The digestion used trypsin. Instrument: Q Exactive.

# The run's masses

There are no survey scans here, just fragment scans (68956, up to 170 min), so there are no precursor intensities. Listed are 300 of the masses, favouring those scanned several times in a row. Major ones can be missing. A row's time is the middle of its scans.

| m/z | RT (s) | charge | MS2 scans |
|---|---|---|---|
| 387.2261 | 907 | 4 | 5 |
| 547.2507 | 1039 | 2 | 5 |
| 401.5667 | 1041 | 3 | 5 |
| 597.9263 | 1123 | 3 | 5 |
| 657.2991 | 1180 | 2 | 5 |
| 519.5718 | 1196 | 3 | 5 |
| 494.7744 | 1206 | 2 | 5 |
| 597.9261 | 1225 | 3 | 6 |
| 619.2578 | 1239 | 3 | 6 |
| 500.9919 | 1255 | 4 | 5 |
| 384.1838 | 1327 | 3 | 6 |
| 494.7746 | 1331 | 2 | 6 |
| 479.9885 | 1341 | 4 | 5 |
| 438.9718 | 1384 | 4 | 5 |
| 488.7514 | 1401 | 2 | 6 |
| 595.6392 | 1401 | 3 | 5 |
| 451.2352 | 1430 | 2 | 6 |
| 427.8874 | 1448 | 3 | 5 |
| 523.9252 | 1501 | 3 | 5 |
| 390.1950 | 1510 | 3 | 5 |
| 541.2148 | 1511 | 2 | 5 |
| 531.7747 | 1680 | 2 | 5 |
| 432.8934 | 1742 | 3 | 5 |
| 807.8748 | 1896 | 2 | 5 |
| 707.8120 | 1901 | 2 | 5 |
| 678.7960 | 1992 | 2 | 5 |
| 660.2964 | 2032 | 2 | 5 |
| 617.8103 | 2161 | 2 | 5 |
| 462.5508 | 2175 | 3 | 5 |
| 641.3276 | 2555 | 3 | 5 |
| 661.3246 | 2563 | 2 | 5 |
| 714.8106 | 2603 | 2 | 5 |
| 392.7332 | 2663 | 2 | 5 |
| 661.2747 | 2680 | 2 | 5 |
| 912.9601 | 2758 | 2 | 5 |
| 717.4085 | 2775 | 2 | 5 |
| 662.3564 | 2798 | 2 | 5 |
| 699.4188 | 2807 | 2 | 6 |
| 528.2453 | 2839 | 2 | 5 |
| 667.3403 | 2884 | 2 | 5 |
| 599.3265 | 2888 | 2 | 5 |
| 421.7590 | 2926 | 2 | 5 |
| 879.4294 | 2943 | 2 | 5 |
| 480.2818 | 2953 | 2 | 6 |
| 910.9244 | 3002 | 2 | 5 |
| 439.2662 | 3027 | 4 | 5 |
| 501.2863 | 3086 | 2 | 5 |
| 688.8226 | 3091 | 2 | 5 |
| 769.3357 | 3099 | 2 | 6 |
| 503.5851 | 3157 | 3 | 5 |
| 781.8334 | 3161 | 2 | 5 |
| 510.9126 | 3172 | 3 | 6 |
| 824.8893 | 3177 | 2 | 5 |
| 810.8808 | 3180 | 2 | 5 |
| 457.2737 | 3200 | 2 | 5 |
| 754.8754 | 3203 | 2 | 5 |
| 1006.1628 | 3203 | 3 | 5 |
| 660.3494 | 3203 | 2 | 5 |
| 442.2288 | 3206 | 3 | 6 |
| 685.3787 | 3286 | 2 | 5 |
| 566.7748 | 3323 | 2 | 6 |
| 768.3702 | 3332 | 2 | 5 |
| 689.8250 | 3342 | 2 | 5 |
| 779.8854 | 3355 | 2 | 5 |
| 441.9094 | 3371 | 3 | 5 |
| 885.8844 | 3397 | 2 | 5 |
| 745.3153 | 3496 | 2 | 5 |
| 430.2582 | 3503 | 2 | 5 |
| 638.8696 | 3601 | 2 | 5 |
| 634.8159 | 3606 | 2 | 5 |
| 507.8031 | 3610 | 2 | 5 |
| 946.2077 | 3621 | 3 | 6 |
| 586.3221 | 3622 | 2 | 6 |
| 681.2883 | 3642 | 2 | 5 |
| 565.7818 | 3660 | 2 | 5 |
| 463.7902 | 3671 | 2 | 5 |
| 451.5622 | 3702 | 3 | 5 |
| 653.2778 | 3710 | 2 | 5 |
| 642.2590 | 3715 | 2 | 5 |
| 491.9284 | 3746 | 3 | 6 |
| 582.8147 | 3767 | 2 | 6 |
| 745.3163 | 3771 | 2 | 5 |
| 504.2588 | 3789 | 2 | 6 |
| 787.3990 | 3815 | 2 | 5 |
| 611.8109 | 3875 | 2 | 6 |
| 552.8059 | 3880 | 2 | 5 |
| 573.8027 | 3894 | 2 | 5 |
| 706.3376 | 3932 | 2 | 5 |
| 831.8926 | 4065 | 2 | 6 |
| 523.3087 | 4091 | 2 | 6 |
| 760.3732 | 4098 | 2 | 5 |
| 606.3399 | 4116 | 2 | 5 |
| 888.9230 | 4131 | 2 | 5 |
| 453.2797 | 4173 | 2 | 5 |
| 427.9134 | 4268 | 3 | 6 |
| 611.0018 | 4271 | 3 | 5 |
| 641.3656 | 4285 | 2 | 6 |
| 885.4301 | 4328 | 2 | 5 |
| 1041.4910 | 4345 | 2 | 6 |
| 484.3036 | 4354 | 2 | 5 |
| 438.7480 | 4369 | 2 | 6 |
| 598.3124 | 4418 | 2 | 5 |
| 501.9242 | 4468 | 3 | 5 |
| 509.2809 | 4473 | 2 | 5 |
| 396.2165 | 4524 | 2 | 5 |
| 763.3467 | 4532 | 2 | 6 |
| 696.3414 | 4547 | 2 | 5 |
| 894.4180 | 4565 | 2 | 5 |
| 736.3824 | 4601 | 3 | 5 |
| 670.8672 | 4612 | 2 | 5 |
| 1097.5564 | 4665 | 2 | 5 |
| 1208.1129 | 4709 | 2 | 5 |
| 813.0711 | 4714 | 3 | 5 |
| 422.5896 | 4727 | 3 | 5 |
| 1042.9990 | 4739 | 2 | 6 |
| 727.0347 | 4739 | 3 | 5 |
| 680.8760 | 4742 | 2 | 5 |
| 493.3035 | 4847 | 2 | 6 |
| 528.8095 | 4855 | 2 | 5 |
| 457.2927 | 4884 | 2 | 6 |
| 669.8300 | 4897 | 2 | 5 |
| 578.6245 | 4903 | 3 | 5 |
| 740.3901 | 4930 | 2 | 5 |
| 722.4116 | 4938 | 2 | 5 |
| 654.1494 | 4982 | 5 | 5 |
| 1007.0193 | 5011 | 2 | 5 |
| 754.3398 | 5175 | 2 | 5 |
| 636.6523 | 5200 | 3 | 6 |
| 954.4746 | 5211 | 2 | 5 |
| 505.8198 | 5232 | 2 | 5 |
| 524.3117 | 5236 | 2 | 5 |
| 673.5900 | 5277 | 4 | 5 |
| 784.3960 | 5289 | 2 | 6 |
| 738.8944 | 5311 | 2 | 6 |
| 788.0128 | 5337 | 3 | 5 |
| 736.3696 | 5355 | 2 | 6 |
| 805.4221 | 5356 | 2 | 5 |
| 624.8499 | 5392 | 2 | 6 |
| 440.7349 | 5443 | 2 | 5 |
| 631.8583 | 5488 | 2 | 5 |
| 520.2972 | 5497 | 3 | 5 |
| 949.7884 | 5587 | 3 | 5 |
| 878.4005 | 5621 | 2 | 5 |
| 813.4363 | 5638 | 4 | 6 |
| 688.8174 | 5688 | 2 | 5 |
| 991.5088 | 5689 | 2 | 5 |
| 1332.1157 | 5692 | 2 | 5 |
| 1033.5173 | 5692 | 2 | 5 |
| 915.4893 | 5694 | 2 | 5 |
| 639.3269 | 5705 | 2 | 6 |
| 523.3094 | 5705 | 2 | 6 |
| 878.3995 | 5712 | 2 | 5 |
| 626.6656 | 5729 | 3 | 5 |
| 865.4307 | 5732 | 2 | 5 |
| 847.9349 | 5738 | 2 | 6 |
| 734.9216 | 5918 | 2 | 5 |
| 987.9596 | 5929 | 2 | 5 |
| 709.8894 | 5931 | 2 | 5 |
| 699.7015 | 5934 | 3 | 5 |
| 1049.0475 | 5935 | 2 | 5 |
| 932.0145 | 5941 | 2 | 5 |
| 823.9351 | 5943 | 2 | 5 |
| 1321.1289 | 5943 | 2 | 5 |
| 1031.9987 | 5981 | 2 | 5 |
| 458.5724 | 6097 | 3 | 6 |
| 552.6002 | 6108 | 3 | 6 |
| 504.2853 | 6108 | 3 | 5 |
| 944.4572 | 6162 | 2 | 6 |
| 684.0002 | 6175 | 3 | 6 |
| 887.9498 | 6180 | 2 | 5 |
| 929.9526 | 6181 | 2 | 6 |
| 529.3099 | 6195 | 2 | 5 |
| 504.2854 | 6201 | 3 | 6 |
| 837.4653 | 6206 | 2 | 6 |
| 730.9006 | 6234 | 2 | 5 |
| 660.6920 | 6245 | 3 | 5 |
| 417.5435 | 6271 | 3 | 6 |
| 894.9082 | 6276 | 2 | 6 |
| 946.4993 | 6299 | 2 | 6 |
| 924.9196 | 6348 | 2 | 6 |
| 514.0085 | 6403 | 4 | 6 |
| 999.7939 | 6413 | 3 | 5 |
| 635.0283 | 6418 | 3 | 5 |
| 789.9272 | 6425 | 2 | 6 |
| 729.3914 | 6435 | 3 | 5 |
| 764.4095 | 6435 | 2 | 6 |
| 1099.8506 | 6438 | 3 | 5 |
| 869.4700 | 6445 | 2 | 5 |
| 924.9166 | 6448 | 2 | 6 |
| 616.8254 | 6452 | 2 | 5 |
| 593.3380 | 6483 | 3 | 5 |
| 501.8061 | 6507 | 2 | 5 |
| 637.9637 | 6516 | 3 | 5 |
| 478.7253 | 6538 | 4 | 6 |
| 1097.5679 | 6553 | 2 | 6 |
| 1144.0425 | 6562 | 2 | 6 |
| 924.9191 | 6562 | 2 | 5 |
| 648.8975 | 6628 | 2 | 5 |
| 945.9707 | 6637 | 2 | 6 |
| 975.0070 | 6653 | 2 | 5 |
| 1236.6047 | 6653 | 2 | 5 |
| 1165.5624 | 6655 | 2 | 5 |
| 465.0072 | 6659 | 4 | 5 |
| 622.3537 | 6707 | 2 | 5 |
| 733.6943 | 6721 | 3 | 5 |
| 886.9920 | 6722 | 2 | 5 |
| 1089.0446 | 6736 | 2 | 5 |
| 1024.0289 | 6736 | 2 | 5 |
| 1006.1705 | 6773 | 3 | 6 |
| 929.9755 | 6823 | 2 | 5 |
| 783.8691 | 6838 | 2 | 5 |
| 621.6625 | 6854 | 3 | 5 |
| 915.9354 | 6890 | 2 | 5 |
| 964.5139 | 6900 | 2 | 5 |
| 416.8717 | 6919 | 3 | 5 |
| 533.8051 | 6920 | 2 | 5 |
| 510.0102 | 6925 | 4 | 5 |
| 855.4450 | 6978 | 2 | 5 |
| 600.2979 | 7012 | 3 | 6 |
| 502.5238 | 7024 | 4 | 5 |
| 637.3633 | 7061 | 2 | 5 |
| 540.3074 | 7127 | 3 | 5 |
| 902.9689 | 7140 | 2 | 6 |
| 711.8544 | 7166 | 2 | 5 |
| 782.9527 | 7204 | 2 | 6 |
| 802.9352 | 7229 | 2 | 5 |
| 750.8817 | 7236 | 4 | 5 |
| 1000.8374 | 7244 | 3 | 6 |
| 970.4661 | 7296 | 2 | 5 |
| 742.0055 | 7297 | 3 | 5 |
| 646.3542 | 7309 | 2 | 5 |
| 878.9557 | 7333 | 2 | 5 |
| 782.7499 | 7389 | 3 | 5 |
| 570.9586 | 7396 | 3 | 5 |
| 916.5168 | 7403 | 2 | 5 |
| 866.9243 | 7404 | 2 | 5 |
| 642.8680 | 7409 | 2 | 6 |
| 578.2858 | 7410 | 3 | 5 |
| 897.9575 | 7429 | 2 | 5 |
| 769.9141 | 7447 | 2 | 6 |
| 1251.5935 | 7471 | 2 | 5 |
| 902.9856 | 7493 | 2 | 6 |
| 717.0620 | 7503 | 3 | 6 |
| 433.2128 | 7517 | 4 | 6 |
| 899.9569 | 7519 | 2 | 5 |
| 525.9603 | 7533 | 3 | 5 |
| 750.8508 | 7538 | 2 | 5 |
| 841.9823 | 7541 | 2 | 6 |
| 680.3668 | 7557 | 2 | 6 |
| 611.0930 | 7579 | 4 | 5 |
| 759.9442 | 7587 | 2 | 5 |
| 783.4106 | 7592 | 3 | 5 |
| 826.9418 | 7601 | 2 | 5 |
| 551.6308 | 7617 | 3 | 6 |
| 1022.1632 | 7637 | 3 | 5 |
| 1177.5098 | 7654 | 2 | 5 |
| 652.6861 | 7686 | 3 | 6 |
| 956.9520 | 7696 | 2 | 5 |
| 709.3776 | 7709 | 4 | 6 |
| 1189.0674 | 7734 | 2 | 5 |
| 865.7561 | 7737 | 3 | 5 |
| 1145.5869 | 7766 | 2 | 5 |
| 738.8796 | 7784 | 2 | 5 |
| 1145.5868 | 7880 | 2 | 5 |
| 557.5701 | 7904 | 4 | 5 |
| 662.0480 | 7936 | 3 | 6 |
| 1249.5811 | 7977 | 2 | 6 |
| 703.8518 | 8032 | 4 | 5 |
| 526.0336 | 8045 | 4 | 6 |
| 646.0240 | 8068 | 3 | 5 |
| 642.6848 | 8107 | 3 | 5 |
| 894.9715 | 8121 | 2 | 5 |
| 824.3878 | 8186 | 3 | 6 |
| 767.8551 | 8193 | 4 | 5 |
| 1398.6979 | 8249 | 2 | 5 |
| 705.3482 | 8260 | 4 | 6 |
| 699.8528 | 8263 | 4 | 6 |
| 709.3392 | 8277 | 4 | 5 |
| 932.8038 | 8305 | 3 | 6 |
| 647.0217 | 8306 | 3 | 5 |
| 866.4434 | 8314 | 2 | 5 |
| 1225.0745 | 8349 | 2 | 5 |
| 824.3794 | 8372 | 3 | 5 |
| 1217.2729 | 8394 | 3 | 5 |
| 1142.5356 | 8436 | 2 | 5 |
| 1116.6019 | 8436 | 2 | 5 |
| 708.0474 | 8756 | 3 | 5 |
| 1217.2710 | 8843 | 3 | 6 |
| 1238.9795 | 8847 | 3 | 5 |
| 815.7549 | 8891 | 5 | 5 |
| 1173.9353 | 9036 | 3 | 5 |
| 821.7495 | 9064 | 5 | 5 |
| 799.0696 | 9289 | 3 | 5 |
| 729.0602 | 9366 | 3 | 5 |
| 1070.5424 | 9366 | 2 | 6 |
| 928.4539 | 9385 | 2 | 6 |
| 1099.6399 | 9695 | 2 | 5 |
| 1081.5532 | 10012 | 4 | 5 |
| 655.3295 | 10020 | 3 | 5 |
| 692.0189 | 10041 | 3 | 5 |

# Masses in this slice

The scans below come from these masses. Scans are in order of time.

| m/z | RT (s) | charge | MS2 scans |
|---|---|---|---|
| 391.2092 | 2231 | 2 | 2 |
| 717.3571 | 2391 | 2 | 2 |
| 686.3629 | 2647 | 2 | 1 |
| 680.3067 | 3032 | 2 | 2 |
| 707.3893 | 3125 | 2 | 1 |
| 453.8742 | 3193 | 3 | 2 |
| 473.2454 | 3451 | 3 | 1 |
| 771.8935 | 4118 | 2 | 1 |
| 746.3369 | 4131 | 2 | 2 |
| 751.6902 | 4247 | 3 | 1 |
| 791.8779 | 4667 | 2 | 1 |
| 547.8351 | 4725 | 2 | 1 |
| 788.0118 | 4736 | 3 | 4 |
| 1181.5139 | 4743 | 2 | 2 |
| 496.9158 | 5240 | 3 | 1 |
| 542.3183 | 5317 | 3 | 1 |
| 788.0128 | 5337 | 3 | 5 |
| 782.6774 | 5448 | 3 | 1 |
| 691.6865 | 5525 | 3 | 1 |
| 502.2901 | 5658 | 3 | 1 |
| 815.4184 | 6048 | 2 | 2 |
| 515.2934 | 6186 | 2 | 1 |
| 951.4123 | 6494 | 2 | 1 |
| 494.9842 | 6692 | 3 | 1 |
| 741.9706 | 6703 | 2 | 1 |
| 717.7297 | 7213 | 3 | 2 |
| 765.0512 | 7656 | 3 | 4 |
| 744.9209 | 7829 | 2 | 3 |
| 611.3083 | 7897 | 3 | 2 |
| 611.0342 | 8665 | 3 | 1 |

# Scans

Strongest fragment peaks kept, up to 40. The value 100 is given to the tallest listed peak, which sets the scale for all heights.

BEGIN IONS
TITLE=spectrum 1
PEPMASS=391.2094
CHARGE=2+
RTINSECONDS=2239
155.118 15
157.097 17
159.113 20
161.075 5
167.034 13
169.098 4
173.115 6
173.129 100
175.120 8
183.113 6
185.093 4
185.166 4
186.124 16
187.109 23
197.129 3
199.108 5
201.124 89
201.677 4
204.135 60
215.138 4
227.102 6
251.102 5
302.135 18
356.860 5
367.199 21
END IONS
Suggested sequence: unidentified

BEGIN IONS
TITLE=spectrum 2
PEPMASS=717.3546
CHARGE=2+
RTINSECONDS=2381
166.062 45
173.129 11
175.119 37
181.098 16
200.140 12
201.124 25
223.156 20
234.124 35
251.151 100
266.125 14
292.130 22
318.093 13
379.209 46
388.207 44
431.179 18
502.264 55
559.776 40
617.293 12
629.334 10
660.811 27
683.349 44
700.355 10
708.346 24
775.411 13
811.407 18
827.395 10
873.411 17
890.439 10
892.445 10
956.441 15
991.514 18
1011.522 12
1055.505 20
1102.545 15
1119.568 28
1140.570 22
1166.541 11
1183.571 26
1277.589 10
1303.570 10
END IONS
Suggested sequence: LHQVEYAM[+15.9949]EAVK (45%); or IHQVEYAM[+15.9949]EAVK (45%)
Leucine and isoleucine cannot be told apart here.
Explained peaks (top candidate):
223.16	a2
251.15	b2
379.21	b3
660.81	y11^2+
708.35	prec-H2O^2+
827.40	y7
892.45	y8-CH4SO
956.44	y8
991.51	y9-CH4SO
1055.51	y9
1119.57	y10-CH4SO
1166.54	y10-NH3
1183.57	y10

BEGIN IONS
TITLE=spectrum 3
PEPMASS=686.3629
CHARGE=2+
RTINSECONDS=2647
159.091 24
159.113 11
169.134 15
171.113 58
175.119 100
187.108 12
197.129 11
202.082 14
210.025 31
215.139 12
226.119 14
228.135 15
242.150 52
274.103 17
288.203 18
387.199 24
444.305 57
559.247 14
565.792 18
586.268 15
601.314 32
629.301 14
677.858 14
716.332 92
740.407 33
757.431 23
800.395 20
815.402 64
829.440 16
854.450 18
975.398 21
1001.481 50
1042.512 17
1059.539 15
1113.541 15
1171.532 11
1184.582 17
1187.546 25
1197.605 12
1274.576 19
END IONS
Suggested sequence: AVAAGMNPTDVR[+14.0157]R (85%)
Explained peaks:
171.11	b2
175.12	y1
242.15	b3
444.31	y3
565.79	y10^2+
601.31	y11^2+
740.41	y6-NH3
757.43	y6
854.45	y7-NH3
1042.51	y9-NH3
1059.54	y9
1113.54	y10-NH3
1184.58	y11-NH3
1197.61	b12

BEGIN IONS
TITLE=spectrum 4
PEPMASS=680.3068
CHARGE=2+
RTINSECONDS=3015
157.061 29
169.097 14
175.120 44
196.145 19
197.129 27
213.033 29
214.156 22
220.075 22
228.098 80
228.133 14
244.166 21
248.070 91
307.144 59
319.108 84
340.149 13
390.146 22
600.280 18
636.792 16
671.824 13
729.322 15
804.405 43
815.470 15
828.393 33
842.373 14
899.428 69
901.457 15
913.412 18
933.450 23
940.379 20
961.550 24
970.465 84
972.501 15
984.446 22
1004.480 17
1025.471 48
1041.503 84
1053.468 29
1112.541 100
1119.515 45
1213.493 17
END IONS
Suggested sequence: SC[+57.0215]AAAAIDTGLC[+57.0215]K + a sodium ion in place of a proton (+21.982 Da) (site open) (90%)
Explained peaks:
220.08	a2
248.07	b2
307.14	y2
319.11	b3
390.15	b4
636.79	y12^2+
828.39	y7
899.43	y8
940.38	b10
970.47	y9
1025.47	a11
1041.50	y10
1053.47	b11
1112.54	y11
1213.49	b12

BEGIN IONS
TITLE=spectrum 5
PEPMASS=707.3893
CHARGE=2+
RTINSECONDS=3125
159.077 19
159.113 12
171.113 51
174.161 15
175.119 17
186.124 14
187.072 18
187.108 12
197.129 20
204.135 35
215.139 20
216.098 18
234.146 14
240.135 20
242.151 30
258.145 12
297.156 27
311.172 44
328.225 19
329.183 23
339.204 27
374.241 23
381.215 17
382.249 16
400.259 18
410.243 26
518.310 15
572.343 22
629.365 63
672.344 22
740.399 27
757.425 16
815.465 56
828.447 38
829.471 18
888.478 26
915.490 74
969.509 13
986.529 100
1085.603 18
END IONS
Suggested sequence: LGASVASAQGPTGLGK (99%)
Explained peaks:
159.08	internal-AS
171.11	b2
186.12	y2-H2O
187.11	y2-NH3
204.14	y2
216.10	internal-GAS
240.14	internal-ASV-H2O
242.15	b3
258.15	internal-ASV
311.17	b4-H2O
329.18	b4
374.24	y4
410.24	b5-H2O
572.34	y6
629.37	y7
740.40	y8-NH3
757.43	y8
915.49	y10
969.51	y11-NH3
986.53	y11
1085.60	y12

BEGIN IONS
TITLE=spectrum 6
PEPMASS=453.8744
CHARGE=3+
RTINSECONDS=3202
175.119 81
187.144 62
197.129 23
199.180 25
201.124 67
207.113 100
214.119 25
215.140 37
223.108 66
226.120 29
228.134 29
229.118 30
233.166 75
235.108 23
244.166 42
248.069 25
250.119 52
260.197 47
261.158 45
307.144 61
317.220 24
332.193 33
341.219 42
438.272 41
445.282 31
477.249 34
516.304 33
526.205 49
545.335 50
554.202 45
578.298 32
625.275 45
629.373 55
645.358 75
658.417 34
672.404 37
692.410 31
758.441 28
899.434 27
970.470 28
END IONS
Suggested sequence: SC[+57.0215]AAAAIDTGLC[+57.0215]K and a sodium ion in place of a proton (+21.982 Da), position not fixed by the fragments (40%)
Explained peaks:
248.07	b2
307.14	y2
477.25	y4
578.30	y5
899.43	y8
970.47	y9

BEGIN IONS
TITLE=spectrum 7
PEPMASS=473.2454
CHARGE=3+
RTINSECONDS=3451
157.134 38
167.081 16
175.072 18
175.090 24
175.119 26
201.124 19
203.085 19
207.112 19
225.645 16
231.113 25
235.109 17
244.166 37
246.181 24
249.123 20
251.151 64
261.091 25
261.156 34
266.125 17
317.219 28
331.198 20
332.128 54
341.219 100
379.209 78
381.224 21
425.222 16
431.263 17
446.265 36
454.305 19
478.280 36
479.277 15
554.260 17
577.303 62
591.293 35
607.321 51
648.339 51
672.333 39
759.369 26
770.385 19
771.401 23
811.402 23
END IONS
Suggested sequence: LHQVEYAMEAVK (50%); or IHQVEYAMEAVK (50%)
Leucine and isoleucine cannot be told apart here.
Explained peaks (top candidate):
246.18	y2
251.15	b2
317.22	y3
332.13	internal-AME
379.21	b3
446.27	y4
478.28	b4
577.30	y5
607.32	b5
648.34	y6
770.39	b6
811.40	y7

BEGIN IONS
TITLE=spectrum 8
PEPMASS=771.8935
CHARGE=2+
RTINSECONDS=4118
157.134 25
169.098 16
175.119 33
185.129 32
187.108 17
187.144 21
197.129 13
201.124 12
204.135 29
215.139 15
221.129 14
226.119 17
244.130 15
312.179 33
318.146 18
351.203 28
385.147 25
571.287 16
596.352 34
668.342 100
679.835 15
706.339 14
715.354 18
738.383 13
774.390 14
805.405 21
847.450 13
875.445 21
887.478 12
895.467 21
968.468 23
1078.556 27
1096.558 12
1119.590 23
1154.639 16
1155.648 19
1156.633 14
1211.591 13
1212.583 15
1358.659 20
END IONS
Suggested sequence: IAFDKYHPGYFGK (99%)
Explained peaks:
157.13	a2
185.13	b2
187.11	y2-NH3
204.14	y2
244.13	internal-DK
318.15	internal-PGY
351.20	y3
571.29	y5
668.34	y6
679.84	y11^2+
706.34	y12-H2O^2+
715.35	y12^2+
738.38	b6
805.41	y7
847.45	a7
875.45	b7
968.47	y8
1096.56	y9
1211.59	y10
1358.66	y11

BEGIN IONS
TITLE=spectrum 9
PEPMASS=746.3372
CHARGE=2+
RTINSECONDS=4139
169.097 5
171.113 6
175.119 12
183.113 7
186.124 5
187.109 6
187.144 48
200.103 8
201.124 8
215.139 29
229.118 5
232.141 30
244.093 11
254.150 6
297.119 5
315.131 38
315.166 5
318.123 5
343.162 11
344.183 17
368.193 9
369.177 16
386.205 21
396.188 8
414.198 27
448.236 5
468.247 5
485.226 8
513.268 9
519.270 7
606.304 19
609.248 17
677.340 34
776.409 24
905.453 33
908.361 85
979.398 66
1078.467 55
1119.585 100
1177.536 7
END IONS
Suggested sequence: AGADVVAPSDMMDGR (99%)
Explained peaks:
169.10	internal-AP
171.11	internal-VA
175.12	y1
200.10	b3
232.14	y2
244.09	internal-GAD
297.12	b4-H2O
315.13	b4
343.16	internal-GADV
386.21	a5
396.19	b5-H2O
414.20	b5
513.27	b6
609.25	y5
908.36	y8
979.40	y9
1078.47	y10
1177.54	y11

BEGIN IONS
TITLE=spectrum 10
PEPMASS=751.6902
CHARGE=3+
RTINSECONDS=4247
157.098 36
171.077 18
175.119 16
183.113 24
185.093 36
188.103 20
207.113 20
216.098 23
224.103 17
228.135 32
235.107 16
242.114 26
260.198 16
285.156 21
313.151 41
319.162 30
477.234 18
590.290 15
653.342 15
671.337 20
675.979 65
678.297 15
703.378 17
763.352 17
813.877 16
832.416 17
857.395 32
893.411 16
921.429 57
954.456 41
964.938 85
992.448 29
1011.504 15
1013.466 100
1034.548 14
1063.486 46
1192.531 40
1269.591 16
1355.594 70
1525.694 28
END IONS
Suggested sequence: GAVPSGASTGIYEAC[+57.0215]ELRDGDK (99%)
Explained peaks:
157.10	internal-PS-CO
185.09	internal-PS
216.10	internal-SGA
224.10	internal-PSG-H2O
228.14	b3
242.11	internal-PSG
313.15	internal-PSGA
319.16	y3
477.23	internal-IYEA
590.29	y5
675.98	y19^3+
678.30	y11^2+
703.38	y6
763.35	y13^2+
813.88	y14^2+
832.42	y7
857.40	y15^2+
921.43	y17^2+
964.94	y18^2+
992.45	y8
1013.47	y19^2+
1063.49	y9
1192.53	y10
1355.59	y11
1525.69	y13

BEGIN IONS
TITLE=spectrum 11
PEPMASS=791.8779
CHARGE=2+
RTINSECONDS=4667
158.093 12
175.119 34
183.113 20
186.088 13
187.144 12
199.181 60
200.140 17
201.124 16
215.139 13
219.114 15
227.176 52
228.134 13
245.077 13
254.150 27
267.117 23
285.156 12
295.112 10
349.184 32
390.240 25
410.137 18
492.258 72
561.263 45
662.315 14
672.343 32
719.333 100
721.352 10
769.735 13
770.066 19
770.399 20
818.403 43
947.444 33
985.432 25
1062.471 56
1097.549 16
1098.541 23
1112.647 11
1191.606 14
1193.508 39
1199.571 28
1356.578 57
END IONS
Suggested sequence: LIYMDEVGTPDSSR (99%)
Explained peaks:
158.09	y1-NH3
175.12	y1
199.18	a2
227.18	b2
245.08	internal-DE
267.12	internal-YM-CO
295.11	internal-YM
349.18	y3
390.24	b3
410.14	internal-YMD
561.26	y5
662.32	y6
719.33	y7
818.40	y8
947.44	y9
1062.47	y10
1193.51	y11
1356.58	y12

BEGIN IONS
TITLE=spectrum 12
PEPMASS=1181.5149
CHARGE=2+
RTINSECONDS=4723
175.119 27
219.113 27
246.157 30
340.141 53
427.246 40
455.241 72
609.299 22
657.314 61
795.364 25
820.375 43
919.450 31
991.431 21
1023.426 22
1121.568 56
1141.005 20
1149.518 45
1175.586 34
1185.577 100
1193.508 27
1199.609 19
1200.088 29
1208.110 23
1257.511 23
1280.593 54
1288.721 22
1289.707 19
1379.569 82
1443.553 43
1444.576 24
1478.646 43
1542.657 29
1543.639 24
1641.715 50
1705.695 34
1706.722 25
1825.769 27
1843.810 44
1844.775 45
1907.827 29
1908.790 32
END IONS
Suggested sequence: SFVHWYVGEGM[+15.9949]EEGEFSEAR (90%)
Explained peaks:
175.12	y1
246.16	y2
609.30	y5
657.31	b5
795.36	y7
820.38	b6
919.45	b7
1193.51	y11-CH4SO
1257.51	y11
1379.57	y13-CH4SO
1443.55	y13
1478.65	y14-CH4SO
1542.66	y14
1705.70	y15

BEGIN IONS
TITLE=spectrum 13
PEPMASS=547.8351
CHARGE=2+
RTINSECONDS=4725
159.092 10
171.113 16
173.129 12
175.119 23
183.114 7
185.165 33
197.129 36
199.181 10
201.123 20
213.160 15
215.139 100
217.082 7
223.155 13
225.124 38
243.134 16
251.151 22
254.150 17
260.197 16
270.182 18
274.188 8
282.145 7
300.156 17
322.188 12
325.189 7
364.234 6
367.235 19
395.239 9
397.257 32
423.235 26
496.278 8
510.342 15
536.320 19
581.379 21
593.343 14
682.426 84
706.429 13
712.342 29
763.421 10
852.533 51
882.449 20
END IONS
Suggested sequence: ELGITAIHIK (50%); or ELGITALHIK (50%)
Leucine and isoleucine cannot be told apart here.
Explained peaks (top candidate):
171.11	internal-LG
215.14	a2
223.16	internal-IH-CO
225.12	b2-H2O
243.13	b2
251.15	internal-IH
260.20	y2
282.15	b3-H2O
300.16	b3
322.19	internal-AIH
364.23	internal-IHI
397.26	y3
423.24	internal-TAIH
496.28	b5-H2O
510.34	y4
581.38	y5
682.43	y6
852.53	y8

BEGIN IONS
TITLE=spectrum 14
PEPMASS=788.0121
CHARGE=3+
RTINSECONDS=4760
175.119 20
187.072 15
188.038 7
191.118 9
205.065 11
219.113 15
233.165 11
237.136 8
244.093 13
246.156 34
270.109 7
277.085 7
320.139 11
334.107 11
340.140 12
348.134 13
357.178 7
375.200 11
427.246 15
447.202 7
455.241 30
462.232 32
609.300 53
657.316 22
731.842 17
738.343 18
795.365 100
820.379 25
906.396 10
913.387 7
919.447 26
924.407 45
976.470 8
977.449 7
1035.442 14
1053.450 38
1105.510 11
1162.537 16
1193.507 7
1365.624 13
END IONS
Same neutral mass as scan 12, at another charge. Shared peaks include scan 12's b5, b6, b7, y1, y2, y5 and y7.
Suggested sequence: SFVHWYVGEGM[+15.9949]EEGEFSEAR (99%)
Explained peaks:
175.12	y1
187.07	internal-GE
205.07	internal-GM[+15.9949]
237.14	internal-VH
244.09	internal-GEG
246.16	y2
277.09	internal-M[+15.9949]E
334.11	internal-EGM[+15.9949]
375.20	y3
462.23	y4
609.30	y5
657.32	b5
738.34	y6
795.37	y7
820.38	b6
906.40	y8-H2O
919.45	b7
924.41	y8
976.47	b8
1035.44	y9-H2O
1053.45	y9
1105.51	b9
1162.54	b10
1193.51	y11-CH4SO

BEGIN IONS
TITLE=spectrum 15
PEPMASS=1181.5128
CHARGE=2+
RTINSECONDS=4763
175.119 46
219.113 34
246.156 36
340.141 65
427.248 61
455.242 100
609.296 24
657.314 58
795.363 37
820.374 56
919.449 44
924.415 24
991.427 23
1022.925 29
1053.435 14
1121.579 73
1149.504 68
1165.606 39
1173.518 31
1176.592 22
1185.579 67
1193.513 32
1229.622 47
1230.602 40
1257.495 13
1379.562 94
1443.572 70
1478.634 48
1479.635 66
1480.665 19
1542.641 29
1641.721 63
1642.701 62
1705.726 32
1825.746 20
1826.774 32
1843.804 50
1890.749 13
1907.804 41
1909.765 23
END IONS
The same neutral mass as scan 14, in a different charge state and at about the same time. Shared peaks include that scan's b6, b7, y1, y2, y5, y7, y8 and y9.
Suggested sequence: SFVHWYVGEGM[+15.9949]EEGEFSEAR (99%)
Explained peaks:
175.12	y1
246.16	y2
609.30	y5
657.31	b5
795.36	y7
820.37	b6
919.45	b7
924.42	y8
1053.44	y9
1149.50	prec-CH4SO^2+
1193.51	y11-CH4SO
1257.50	y11
1443.57	y13
1478.63	y14-CH4SO
1479.64	y14-CH4SO 13C
1542.64	y14
1705.73	y15

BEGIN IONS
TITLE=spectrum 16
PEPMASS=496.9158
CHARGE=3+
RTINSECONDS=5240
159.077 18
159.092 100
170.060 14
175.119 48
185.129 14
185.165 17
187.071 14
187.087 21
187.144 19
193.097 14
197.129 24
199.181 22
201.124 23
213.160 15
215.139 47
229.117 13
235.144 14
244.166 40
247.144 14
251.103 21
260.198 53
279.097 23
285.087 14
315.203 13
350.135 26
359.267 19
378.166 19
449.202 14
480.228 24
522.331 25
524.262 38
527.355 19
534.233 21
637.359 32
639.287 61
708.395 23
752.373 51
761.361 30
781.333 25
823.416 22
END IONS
Suggested sequence: KMGYWDADYVIK (99%)
Explained peaks:
159.09	imm. W
260.20	y2
350.14	internal-ADY
359.27	y3
378.17	internal-DYV
449.20	internal-ADYV
480.23	b4
522.33	y4
637.36	y5
708.40	y6
781.33	b6
823.42	y7

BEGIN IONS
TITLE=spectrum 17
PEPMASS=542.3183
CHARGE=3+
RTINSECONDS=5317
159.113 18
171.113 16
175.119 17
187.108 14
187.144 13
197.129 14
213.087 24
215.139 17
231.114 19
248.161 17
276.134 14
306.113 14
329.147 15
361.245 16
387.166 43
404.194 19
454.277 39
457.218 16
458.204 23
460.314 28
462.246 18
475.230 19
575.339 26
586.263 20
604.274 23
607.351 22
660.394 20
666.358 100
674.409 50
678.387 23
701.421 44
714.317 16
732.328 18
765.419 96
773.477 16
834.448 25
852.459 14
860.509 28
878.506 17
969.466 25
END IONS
Suggested sequence: RVPTPDVSVVDLTVK (99%)
Explained peaks:
159.11	internal-VS-CO
187.11	internal-VS
187.14	internal-LT-CO
197.13	internal-VP
213.09	internal-PD
215.14	internal-LT
454.28	b4
460.31	y4
575.34	y5
666.36	b6
674.41	y6
765.42	b7
773.48	y7
834.45	b8-H2O
852.46	b8
860.51	y8

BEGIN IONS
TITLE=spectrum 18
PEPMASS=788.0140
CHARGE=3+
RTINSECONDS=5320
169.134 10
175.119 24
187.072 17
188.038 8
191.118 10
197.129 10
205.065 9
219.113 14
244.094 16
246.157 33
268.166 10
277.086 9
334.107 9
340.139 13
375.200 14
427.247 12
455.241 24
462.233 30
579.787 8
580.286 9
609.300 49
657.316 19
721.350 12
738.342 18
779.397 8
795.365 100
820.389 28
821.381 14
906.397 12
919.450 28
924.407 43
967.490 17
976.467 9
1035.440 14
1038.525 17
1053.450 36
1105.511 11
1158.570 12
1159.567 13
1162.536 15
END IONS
The same neutral mass as scan 12, in a different charge state, but 10 min later. The peaks in common include that scan's b5, b7, y1, y2, y5 and y7.
Suggested sequence: SFVHWYVGEGM[+15.9949]EEGEFSEAR (99%)
Explained peaks:
175.12	y1
187.07	internal-GE
205.07	internal-GM[+15.9949]
244.09	internal-GEG
246.16	y2
277.09	internal-M[+15.9949]E
334.11	internal-EGM[+15.9949]
375.20	y3
462.23	y4
609.30	y5
657.32	b5
738.34	y6
795.37	y7
906.40	y8-H2O
919.45	b7
924.41	y8
976.47	b8
1035.44	y9-H2O
1053.45	y9
1105.51	b9
1162.54	b10

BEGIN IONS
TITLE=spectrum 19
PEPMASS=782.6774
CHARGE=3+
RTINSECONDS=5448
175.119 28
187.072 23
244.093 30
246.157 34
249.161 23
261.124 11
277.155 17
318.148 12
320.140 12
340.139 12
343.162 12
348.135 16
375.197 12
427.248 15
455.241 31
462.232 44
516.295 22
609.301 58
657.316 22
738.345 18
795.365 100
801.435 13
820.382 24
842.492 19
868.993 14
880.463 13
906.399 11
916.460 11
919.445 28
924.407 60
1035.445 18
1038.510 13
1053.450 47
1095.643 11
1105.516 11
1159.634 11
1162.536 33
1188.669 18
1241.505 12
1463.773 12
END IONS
Compared with scan 15, the neutral mass is about 16.00 Da lighter. The peaks in common include scan 15's b6, b7, y1, y2, y5, y7, y8 and y9. Shifted by that mass: scan 15's y11 to 1241.51.
Suggested sequence: SFVHWYVGEGMEEGEFSEAR (99%)
Explained peaks:
175.12	y1
187.07	internal-GE
244.09	internal-GEG
246.16	y2
343.16	internal-VGEG
375.20	y3
462.23	y4
609.30	y5
657.32	b5
738.35	y6
795.37	y7
820.38	b6
906.40	y8-H2O
919.45	b7
924.41	y8
1035.45	y9-H2O
1053.45	y9
1105.52	b9
1162.54	b10
1241.51	y11

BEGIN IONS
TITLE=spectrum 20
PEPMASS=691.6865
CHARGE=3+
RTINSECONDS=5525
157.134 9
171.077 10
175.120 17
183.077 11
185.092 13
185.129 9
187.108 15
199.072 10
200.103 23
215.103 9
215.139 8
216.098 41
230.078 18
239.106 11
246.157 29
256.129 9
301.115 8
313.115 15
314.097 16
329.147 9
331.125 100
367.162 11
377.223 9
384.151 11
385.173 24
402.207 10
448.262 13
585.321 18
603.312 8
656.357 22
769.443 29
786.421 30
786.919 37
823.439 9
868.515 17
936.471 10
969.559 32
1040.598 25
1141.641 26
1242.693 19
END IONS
Suggested sequence: TNDVAGDGTTTATVLAHAMVK (99%)
Explained peaks:
157.13	internal-LA-CO
185.13	internal-LA
187.11	internal-DV-CO
199.07	b2-NH3
215.10	internal-DV
216.10	b2
230.08	internal-ND
301.12	internal-AGDG
313.12	b3-H2O
314.10	b3-NH3
329.15	internal-NDV
331.13	b3
377.22	y3
448.26	y4
585.32	y5
656.36	y6
769.44	y7
868.52	y8
969.56	y9
1040.60	y10
1141.64	y11
1242.69	y12

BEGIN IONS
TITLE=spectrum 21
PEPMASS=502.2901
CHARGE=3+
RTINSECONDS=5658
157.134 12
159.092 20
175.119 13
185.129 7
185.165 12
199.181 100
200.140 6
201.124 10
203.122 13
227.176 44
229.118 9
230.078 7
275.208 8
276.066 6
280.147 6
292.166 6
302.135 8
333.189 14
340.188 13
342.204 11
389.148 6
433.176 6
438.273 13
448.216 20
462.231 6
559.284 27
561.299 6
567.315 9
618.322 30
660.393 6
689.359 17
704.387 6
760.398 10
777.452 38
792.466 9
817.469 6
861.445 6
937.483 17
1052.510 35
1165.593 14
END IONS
Suggested sequence: IILLDC[+57.0215]PLEYKK (99%)
Explained peaks:
199.18	a2
201.12	internal-LD-CO
227.18	b2
229.12	internal-LD
275.21	y2
276.07	internal-DC[+57.0215]
292.17	internal-YK
340.19	internal-PLE
342.20	internal-LLD
389.15	internal-LDC[+57.0215]
438.27	y3
567.32	y4
777.45	y6
937.48	y7
1052.51	y8
1165.59	y9

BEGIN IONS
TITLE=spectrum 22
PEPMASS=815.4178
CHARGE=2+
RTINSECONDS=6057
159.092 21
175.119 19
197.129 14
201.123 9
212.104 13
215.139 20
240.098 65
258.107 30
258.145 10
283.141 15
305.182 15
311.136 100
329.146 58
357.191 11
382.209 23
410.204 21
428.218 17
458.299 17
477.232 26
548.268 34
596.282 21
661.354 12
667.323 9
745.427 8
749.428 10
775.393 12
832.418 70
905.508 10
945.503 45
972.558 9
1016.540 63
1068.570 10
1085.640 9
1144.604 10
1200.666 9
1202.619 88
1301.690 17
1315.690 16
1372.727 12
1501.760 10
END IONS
Suggested sequence: EQAVWALGNIAGDSAK (99%)
Explained peaks:
159.09	imm. W
201.12	y2-NH3
240.10	b2-H2O
258.11	b2
305.18	y3
311.14	b3-H2O
329.15	b3
357.19	internal-AVW
410.20	b4-H2O
428.22	b4
477.23	y5
548.27	y6
596.28	b5-H2O
661.35	y7
667.32	b6-H2O
775.39	y8
832.42	y9
945.50	y10
1016.54	y11
1202.62	y12
1301.69	y13
1372.73	y14

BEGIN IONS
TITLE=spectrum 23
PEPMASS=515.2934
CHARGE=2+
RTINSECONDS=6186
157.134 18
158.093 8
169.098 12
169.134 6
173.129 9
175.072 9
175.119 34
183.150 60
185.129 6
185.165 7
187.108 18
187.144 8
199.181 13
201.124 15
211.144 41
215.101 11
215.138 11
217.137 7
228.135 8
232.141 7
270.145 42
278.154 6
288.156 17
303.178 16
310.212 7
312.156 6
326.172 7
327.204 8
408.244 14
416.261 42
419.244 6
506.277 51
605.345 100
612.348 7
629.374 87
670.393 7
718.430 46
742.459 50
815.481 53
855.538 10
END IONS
Suggested sequence: VDPLVSLMR (99%)
Explained peaks:
158.09	y1-NH3
173.13	internal-SL-CO
175.12	y1
183.15	internal-PL-CO
187.11	a2
201.12	internal-SL
211.14	internal-PL
215.10	b2
303.18	y5^2+
310.21	internal-PLV
312.16	b3
326.17	internal-DPL
408.24	y7^2+
419.24	y3
506.28	y4
605.35	y5
718.43	y6
815.48	y7

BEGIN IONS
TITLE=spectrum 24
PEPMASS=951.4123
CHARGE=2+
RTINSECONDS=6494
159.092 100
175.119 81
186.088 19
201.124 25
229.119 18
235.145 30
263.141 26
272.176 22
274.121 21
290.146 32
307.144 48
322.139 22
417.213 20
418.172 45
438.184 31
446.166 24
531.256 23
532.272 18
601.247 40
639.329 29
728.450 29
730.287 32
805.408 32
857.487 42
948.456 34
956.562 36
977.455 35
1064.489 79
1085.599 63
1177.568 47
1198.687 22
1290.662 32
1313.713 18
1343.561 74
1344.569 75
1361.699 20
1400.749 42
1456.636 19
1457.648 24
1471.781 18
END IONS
Suggested sequence: not identified

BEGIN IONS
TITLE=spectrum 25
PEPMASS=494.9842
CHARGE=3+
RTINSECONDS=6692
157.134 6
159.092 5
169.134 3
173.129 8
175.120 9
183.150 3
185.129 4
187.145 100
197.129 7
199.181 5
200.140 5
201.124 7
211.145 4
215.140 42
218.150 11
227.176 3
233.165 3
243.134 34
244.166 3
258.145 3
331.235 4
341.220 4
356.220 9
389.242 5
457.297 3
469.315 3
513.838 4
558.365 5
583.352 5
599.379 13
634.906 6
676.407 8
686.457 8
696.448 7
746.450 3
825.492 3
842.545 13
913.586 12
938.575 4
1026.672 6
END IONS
Suggested sequence: TILELAGVKNILAK (99%)
Explained peaks:
157.13	internal-LA-CO
185.13	internal-LA
187.15	a2
197.13	b2-H2O
199.18	internal-IL-CO
200.14	y2-H2O
201.12	y2-NH3
215.14	b2
218.15	y2
227.18	internal-IL
243.13	internal-LE
331.24	y3
341.22	internal-NIL
356.22	internal-ILE
457.30	y9^2+
469.32	internal-KNIL
513.84	y10^2+
558.37	y5
634.91	y12^2+
686.46	y6
842.55	y8
913.59	y9
1026.67	y10

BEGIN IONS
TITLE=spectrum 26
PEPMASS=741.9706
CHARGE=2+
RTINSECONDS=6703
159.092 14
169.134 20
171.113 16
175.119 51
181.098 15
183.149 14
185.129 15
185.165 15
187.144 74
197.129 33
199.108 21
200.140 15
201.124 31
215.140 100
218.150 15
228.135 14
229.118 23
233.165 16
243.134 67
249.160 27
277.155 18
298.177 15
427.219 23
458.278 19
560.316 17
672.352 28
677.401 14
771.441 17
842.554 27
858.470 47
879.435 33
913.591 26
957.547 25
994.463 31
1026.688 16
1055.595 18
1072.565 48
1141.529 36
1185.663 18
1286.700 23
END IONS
The same neutral mass as scan 25, in a different charge state and at about the same time. The peaks in common include scan 25's b2, y2, y8 and y9.
Suggested sequence: TILELAGVKNILAK (90%)
Explained peaks:
187.14	a2
197.13	b2-H2O
200.14	y2-H2O
201.12	y2-NH3
215.14	b2
218.15	y2
228.14	internal-AGV
842.55	y8
913.59	y9

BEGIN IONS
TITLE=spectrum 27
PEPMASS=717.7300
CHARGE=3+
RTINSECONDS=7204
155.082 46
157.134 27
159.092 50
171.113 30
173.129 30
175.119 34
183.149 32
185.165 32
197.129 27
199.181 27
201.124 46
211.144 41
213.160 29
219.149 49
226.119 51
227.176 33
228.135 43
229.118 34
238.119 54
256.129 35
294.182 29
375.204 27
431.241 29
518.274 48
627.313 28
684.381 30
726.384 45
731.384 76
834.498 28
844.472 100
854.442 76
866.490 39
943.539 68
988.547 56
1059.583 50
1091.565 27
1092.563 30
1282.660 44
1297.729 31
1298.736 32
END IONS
Suggested sequence: LPTEWVQPGTVVINVSHFK (99%)
Explained peaks:
155.08	internal-PG
159.09	imm. W
173.13	internal-TV-CO
183.15	a2
185.17	internal-VI-CO
201.12	internal-TV
211.14	b2
213.16	internal-VI
226.12	internal-QP
228.14	internal-VQ
238.12	internal-PGT-H2O
256.13	internal-PGT
294.18	y2
431.24	y3
518.27	y4
627.31	b5
726.38	b6
731.38	y6
844.47	y7
854.44	b7
943.54	y8
1297.73	y12
1298.74	y12 13C

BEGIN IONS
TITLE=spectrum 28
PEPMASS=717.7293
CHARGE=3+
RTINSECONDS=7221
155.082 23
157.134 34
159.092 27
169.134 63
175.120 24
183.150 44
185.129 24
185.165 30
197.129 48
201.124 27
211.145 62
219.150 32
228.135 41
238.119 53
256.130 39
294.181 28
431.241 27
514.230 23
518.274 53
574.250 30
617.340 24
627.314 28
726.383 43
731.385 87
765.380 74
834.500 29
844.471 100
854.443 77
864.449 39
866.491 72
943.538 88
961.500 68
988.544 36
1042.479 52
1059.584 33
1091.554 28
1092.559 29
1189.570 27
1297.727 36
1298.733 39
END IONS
The same precursor as scan 27 and at about the same time. Shared peaks include that scan's b7, y2, y3, y4, y6, y7, y8 and y12.
Suggested sequence: LPTEWVQPGTVVINVSHFK (99%)
Explained peaks:
155.08	internal-PG
159.09	imm. W
183.15	a2
201.12	internal-TV
211.15	b2
228.14	internal-VQ
238.12	internal-PGT-H2O
256.13	internal-PGT
294.18	y2
431.24	y3
514.23	internal-PTEW
518.27	y4
617.34	y5
627.31	b5
726.38	b6
731.39	y6
844.47	y7
854.44	b7
943.54	y8
1091.55	b10-H2O
1092.56	b10-H2O 13C
1297.73	y12
1298.73	y12 13C

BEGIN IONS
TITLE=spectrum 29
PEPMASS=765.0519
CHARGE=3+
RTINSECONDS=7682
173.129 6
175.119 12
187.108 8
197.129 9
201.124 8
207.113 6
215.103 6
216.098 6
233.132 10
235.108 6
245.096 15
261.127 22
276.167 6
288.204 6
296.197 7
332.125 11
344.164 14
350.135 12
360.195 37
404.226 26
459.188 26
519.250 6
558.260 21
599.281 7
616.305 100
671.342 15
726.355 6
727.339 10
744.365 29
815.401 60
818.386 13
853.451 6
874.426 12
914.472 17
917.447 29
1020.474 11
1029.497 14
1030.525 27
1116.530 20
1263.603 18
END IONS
Suggested sequence: not identified

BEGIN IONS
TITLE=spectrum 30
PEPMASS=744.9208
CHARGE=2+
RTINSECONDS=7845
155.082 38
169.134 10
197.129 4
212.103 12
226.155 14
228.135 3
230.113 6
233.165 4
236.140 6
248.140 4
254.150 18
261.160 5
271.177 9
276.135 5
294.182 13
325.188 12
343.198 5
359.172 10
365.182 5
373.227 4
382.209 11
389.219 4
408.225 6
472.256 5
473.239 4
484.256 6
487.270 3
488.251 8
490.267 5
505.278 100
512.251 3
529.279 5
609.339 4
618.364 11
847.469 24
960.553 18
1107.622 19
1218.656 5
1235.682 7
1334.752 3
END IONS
Suggested sequence: GPVQFITQIPNFK (99%)
Explained peaks:
155.08	b2
169.13	internal-PV-CO
197.13	internal-PV
212.10	internal-PN
226.16	a3
228.14	internal-VQ
230.11	internal-TQ
233.17	internal-FI-CO
236.14	b3-H2O
248.14	internal-QF-CO
254.15	b3
261.16	internal-FI
276.14	internal-QF
294.18	y2
325.19	internal-PVQ
343.20	internal-ITQ
359.17	internal-PNF
365.18	b4-NH3
382.21	b4
389.22	internal-QFI
408.23	y3
472.26	internal-PVQF
487.27	y4-H2O
488.25	y4-NH3
490.27	internal-QFIT
505.28	y4
512.25	b5-NH3
529.28	b5
609.34	y10-H2O^2+
618.36	y5
847.47	y7
960.55	y8
1107.62	y9
1218.66	y10-NH3
1235.68	y10
1334.75	y11

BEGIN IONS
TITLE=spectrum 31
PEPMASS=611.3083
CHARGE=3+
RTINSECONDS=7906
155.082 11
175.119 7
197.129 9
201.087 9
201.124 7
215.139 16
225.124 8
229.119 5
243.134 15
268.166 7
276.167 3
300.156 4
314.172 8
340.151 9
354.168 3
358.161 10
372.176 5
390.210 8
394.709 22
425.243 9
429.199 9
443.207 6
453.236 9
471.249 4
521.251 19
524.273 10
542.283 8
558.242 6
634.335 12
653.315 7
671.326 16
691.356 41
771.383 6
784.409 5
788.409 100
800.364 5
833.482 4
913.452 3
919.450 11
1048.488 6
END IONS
Suggested sequence: no reliable match

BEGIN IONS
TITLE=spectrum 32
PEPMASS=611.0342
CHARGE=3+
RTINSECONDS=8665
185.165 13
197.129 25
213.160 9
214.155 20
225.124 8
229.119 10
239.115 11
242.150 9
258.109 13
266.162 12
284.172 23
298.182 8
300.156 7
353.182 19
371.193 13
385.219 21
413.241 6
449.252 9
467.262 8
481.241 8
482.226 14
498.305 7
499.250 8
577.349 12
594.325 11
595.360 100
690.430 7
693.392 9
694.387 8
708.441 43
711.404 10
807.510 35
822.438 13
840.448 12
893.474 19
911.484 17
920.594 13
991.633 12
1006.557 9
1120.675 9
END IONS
Suggested sequence: QIQELVEALVLPLTHK (99%)
Explained peaks:
185.17	internal-LV-CO
213.16	internal-LV
214.16	a2
225.12	b2-NH3
229.12	internal-VE
239.12	internal-TH
242.15	b2
258.11	internal-QE
266.16	y2-H2O
284.17	y2
298.18	y5^2+
300.16	internal-VEA
353.18	b3-NH3
371.19	internal-IQE
385.22	y3
413.24	internal-LVEA
449.25	internal-PLTH
481.24	b4-H2O
482.23	b4-NH3
498.31	y4
499.25	b4
577.35	y5-H2O
594.33	b5-H2O
595.36	y5
690.43	y6-H2O
693.39	b6-H2O
708.44	y6
711.40	b6
807.51	y7
822.44	b7-H2O
840.45	b7
893.47	b8-H2O
911.48	b8
920.59	y8
991.63	y9
1006.56	b9-H2O
1120.68	y10

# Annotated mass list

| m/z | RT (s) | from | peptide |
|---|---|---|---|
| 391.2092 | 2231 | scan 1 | unassigned |
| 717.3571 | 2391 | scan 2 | LHQVEYAM[+15.9949]EAVK (I or L uncertain) |
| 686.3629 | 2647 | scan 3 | AVAAGMNPTDVR[+14.0157]R |
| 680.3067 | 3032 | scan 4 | SC[+57.0215]AAAAIDTGLC[+57.0215]K plus a sodium ion in place of a proton (+21.982 Da), site not determined |
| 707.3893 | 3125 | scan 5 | LGASVASAQGPTGLGK |
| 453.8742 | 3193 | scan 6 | SC[+57.0215]AAAAIDTGLC[+57.0215]K plus a sodium ion in place of a proton (+21.982 Da), site not determined (only a guess) |
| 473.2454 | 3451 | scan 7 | LHQVEYAMEAVK (I or L uncertain) |
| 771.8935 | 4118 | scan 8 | IAFDKYHPGYFGK |
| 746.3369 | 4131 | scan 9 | AGADVVAPSDMMDGR |
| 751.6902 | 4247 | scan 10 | GAVPSGASTGIYEAC[+57.0215]ELRDGDK |
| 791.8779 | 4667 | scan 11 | LIYMDEVGTPDSSR |
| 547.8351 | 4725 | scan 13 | ELGITAIHIK (I or L uncertain) |
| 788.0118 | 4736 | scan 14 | SFVHWYVGEGM[+15.9949]EEGEFSEAR |
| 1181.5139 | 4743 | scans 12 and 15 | SFVHWYVGEGM[+15.9949]EEGEFSEAR |
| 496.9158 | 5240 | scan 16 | KMGYWDADYVIK |
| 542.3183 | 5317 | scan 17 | RVPTPDVSVVDLTVK |
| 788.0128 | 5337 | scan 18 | SFVHWYVGEGM[+15.9949]EEGEFSEAR |
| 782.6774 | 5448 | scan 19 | SFVHWYVGEGMEEGEFSEAR |
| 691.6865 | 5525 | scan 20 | TNDVAGDGTTTATVLAHAMVK |
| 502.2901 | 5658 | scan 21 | IILLDC[+57.0215]PLEYKK |
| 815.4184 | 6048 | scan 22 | EQAVWALGNIAGDSAK |
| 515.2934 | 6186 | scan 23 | VDPLVSLMR |
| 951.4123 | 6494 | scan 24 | unassigned |
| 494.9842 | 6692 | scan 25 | TILELAGVKNILAK |
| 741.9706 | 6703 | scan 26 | TILELAGVKNILAK |
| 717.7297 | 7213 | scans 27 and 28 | LPTEWVQPGTVVINVSHFK |
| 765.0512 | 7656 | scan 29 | unassigned |
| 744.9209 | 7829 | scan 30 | GPVQFITQIPNFK |
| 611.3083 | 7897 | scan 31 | unassigned |
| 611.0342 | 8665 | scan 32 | QIQELVEALVLPLTHK |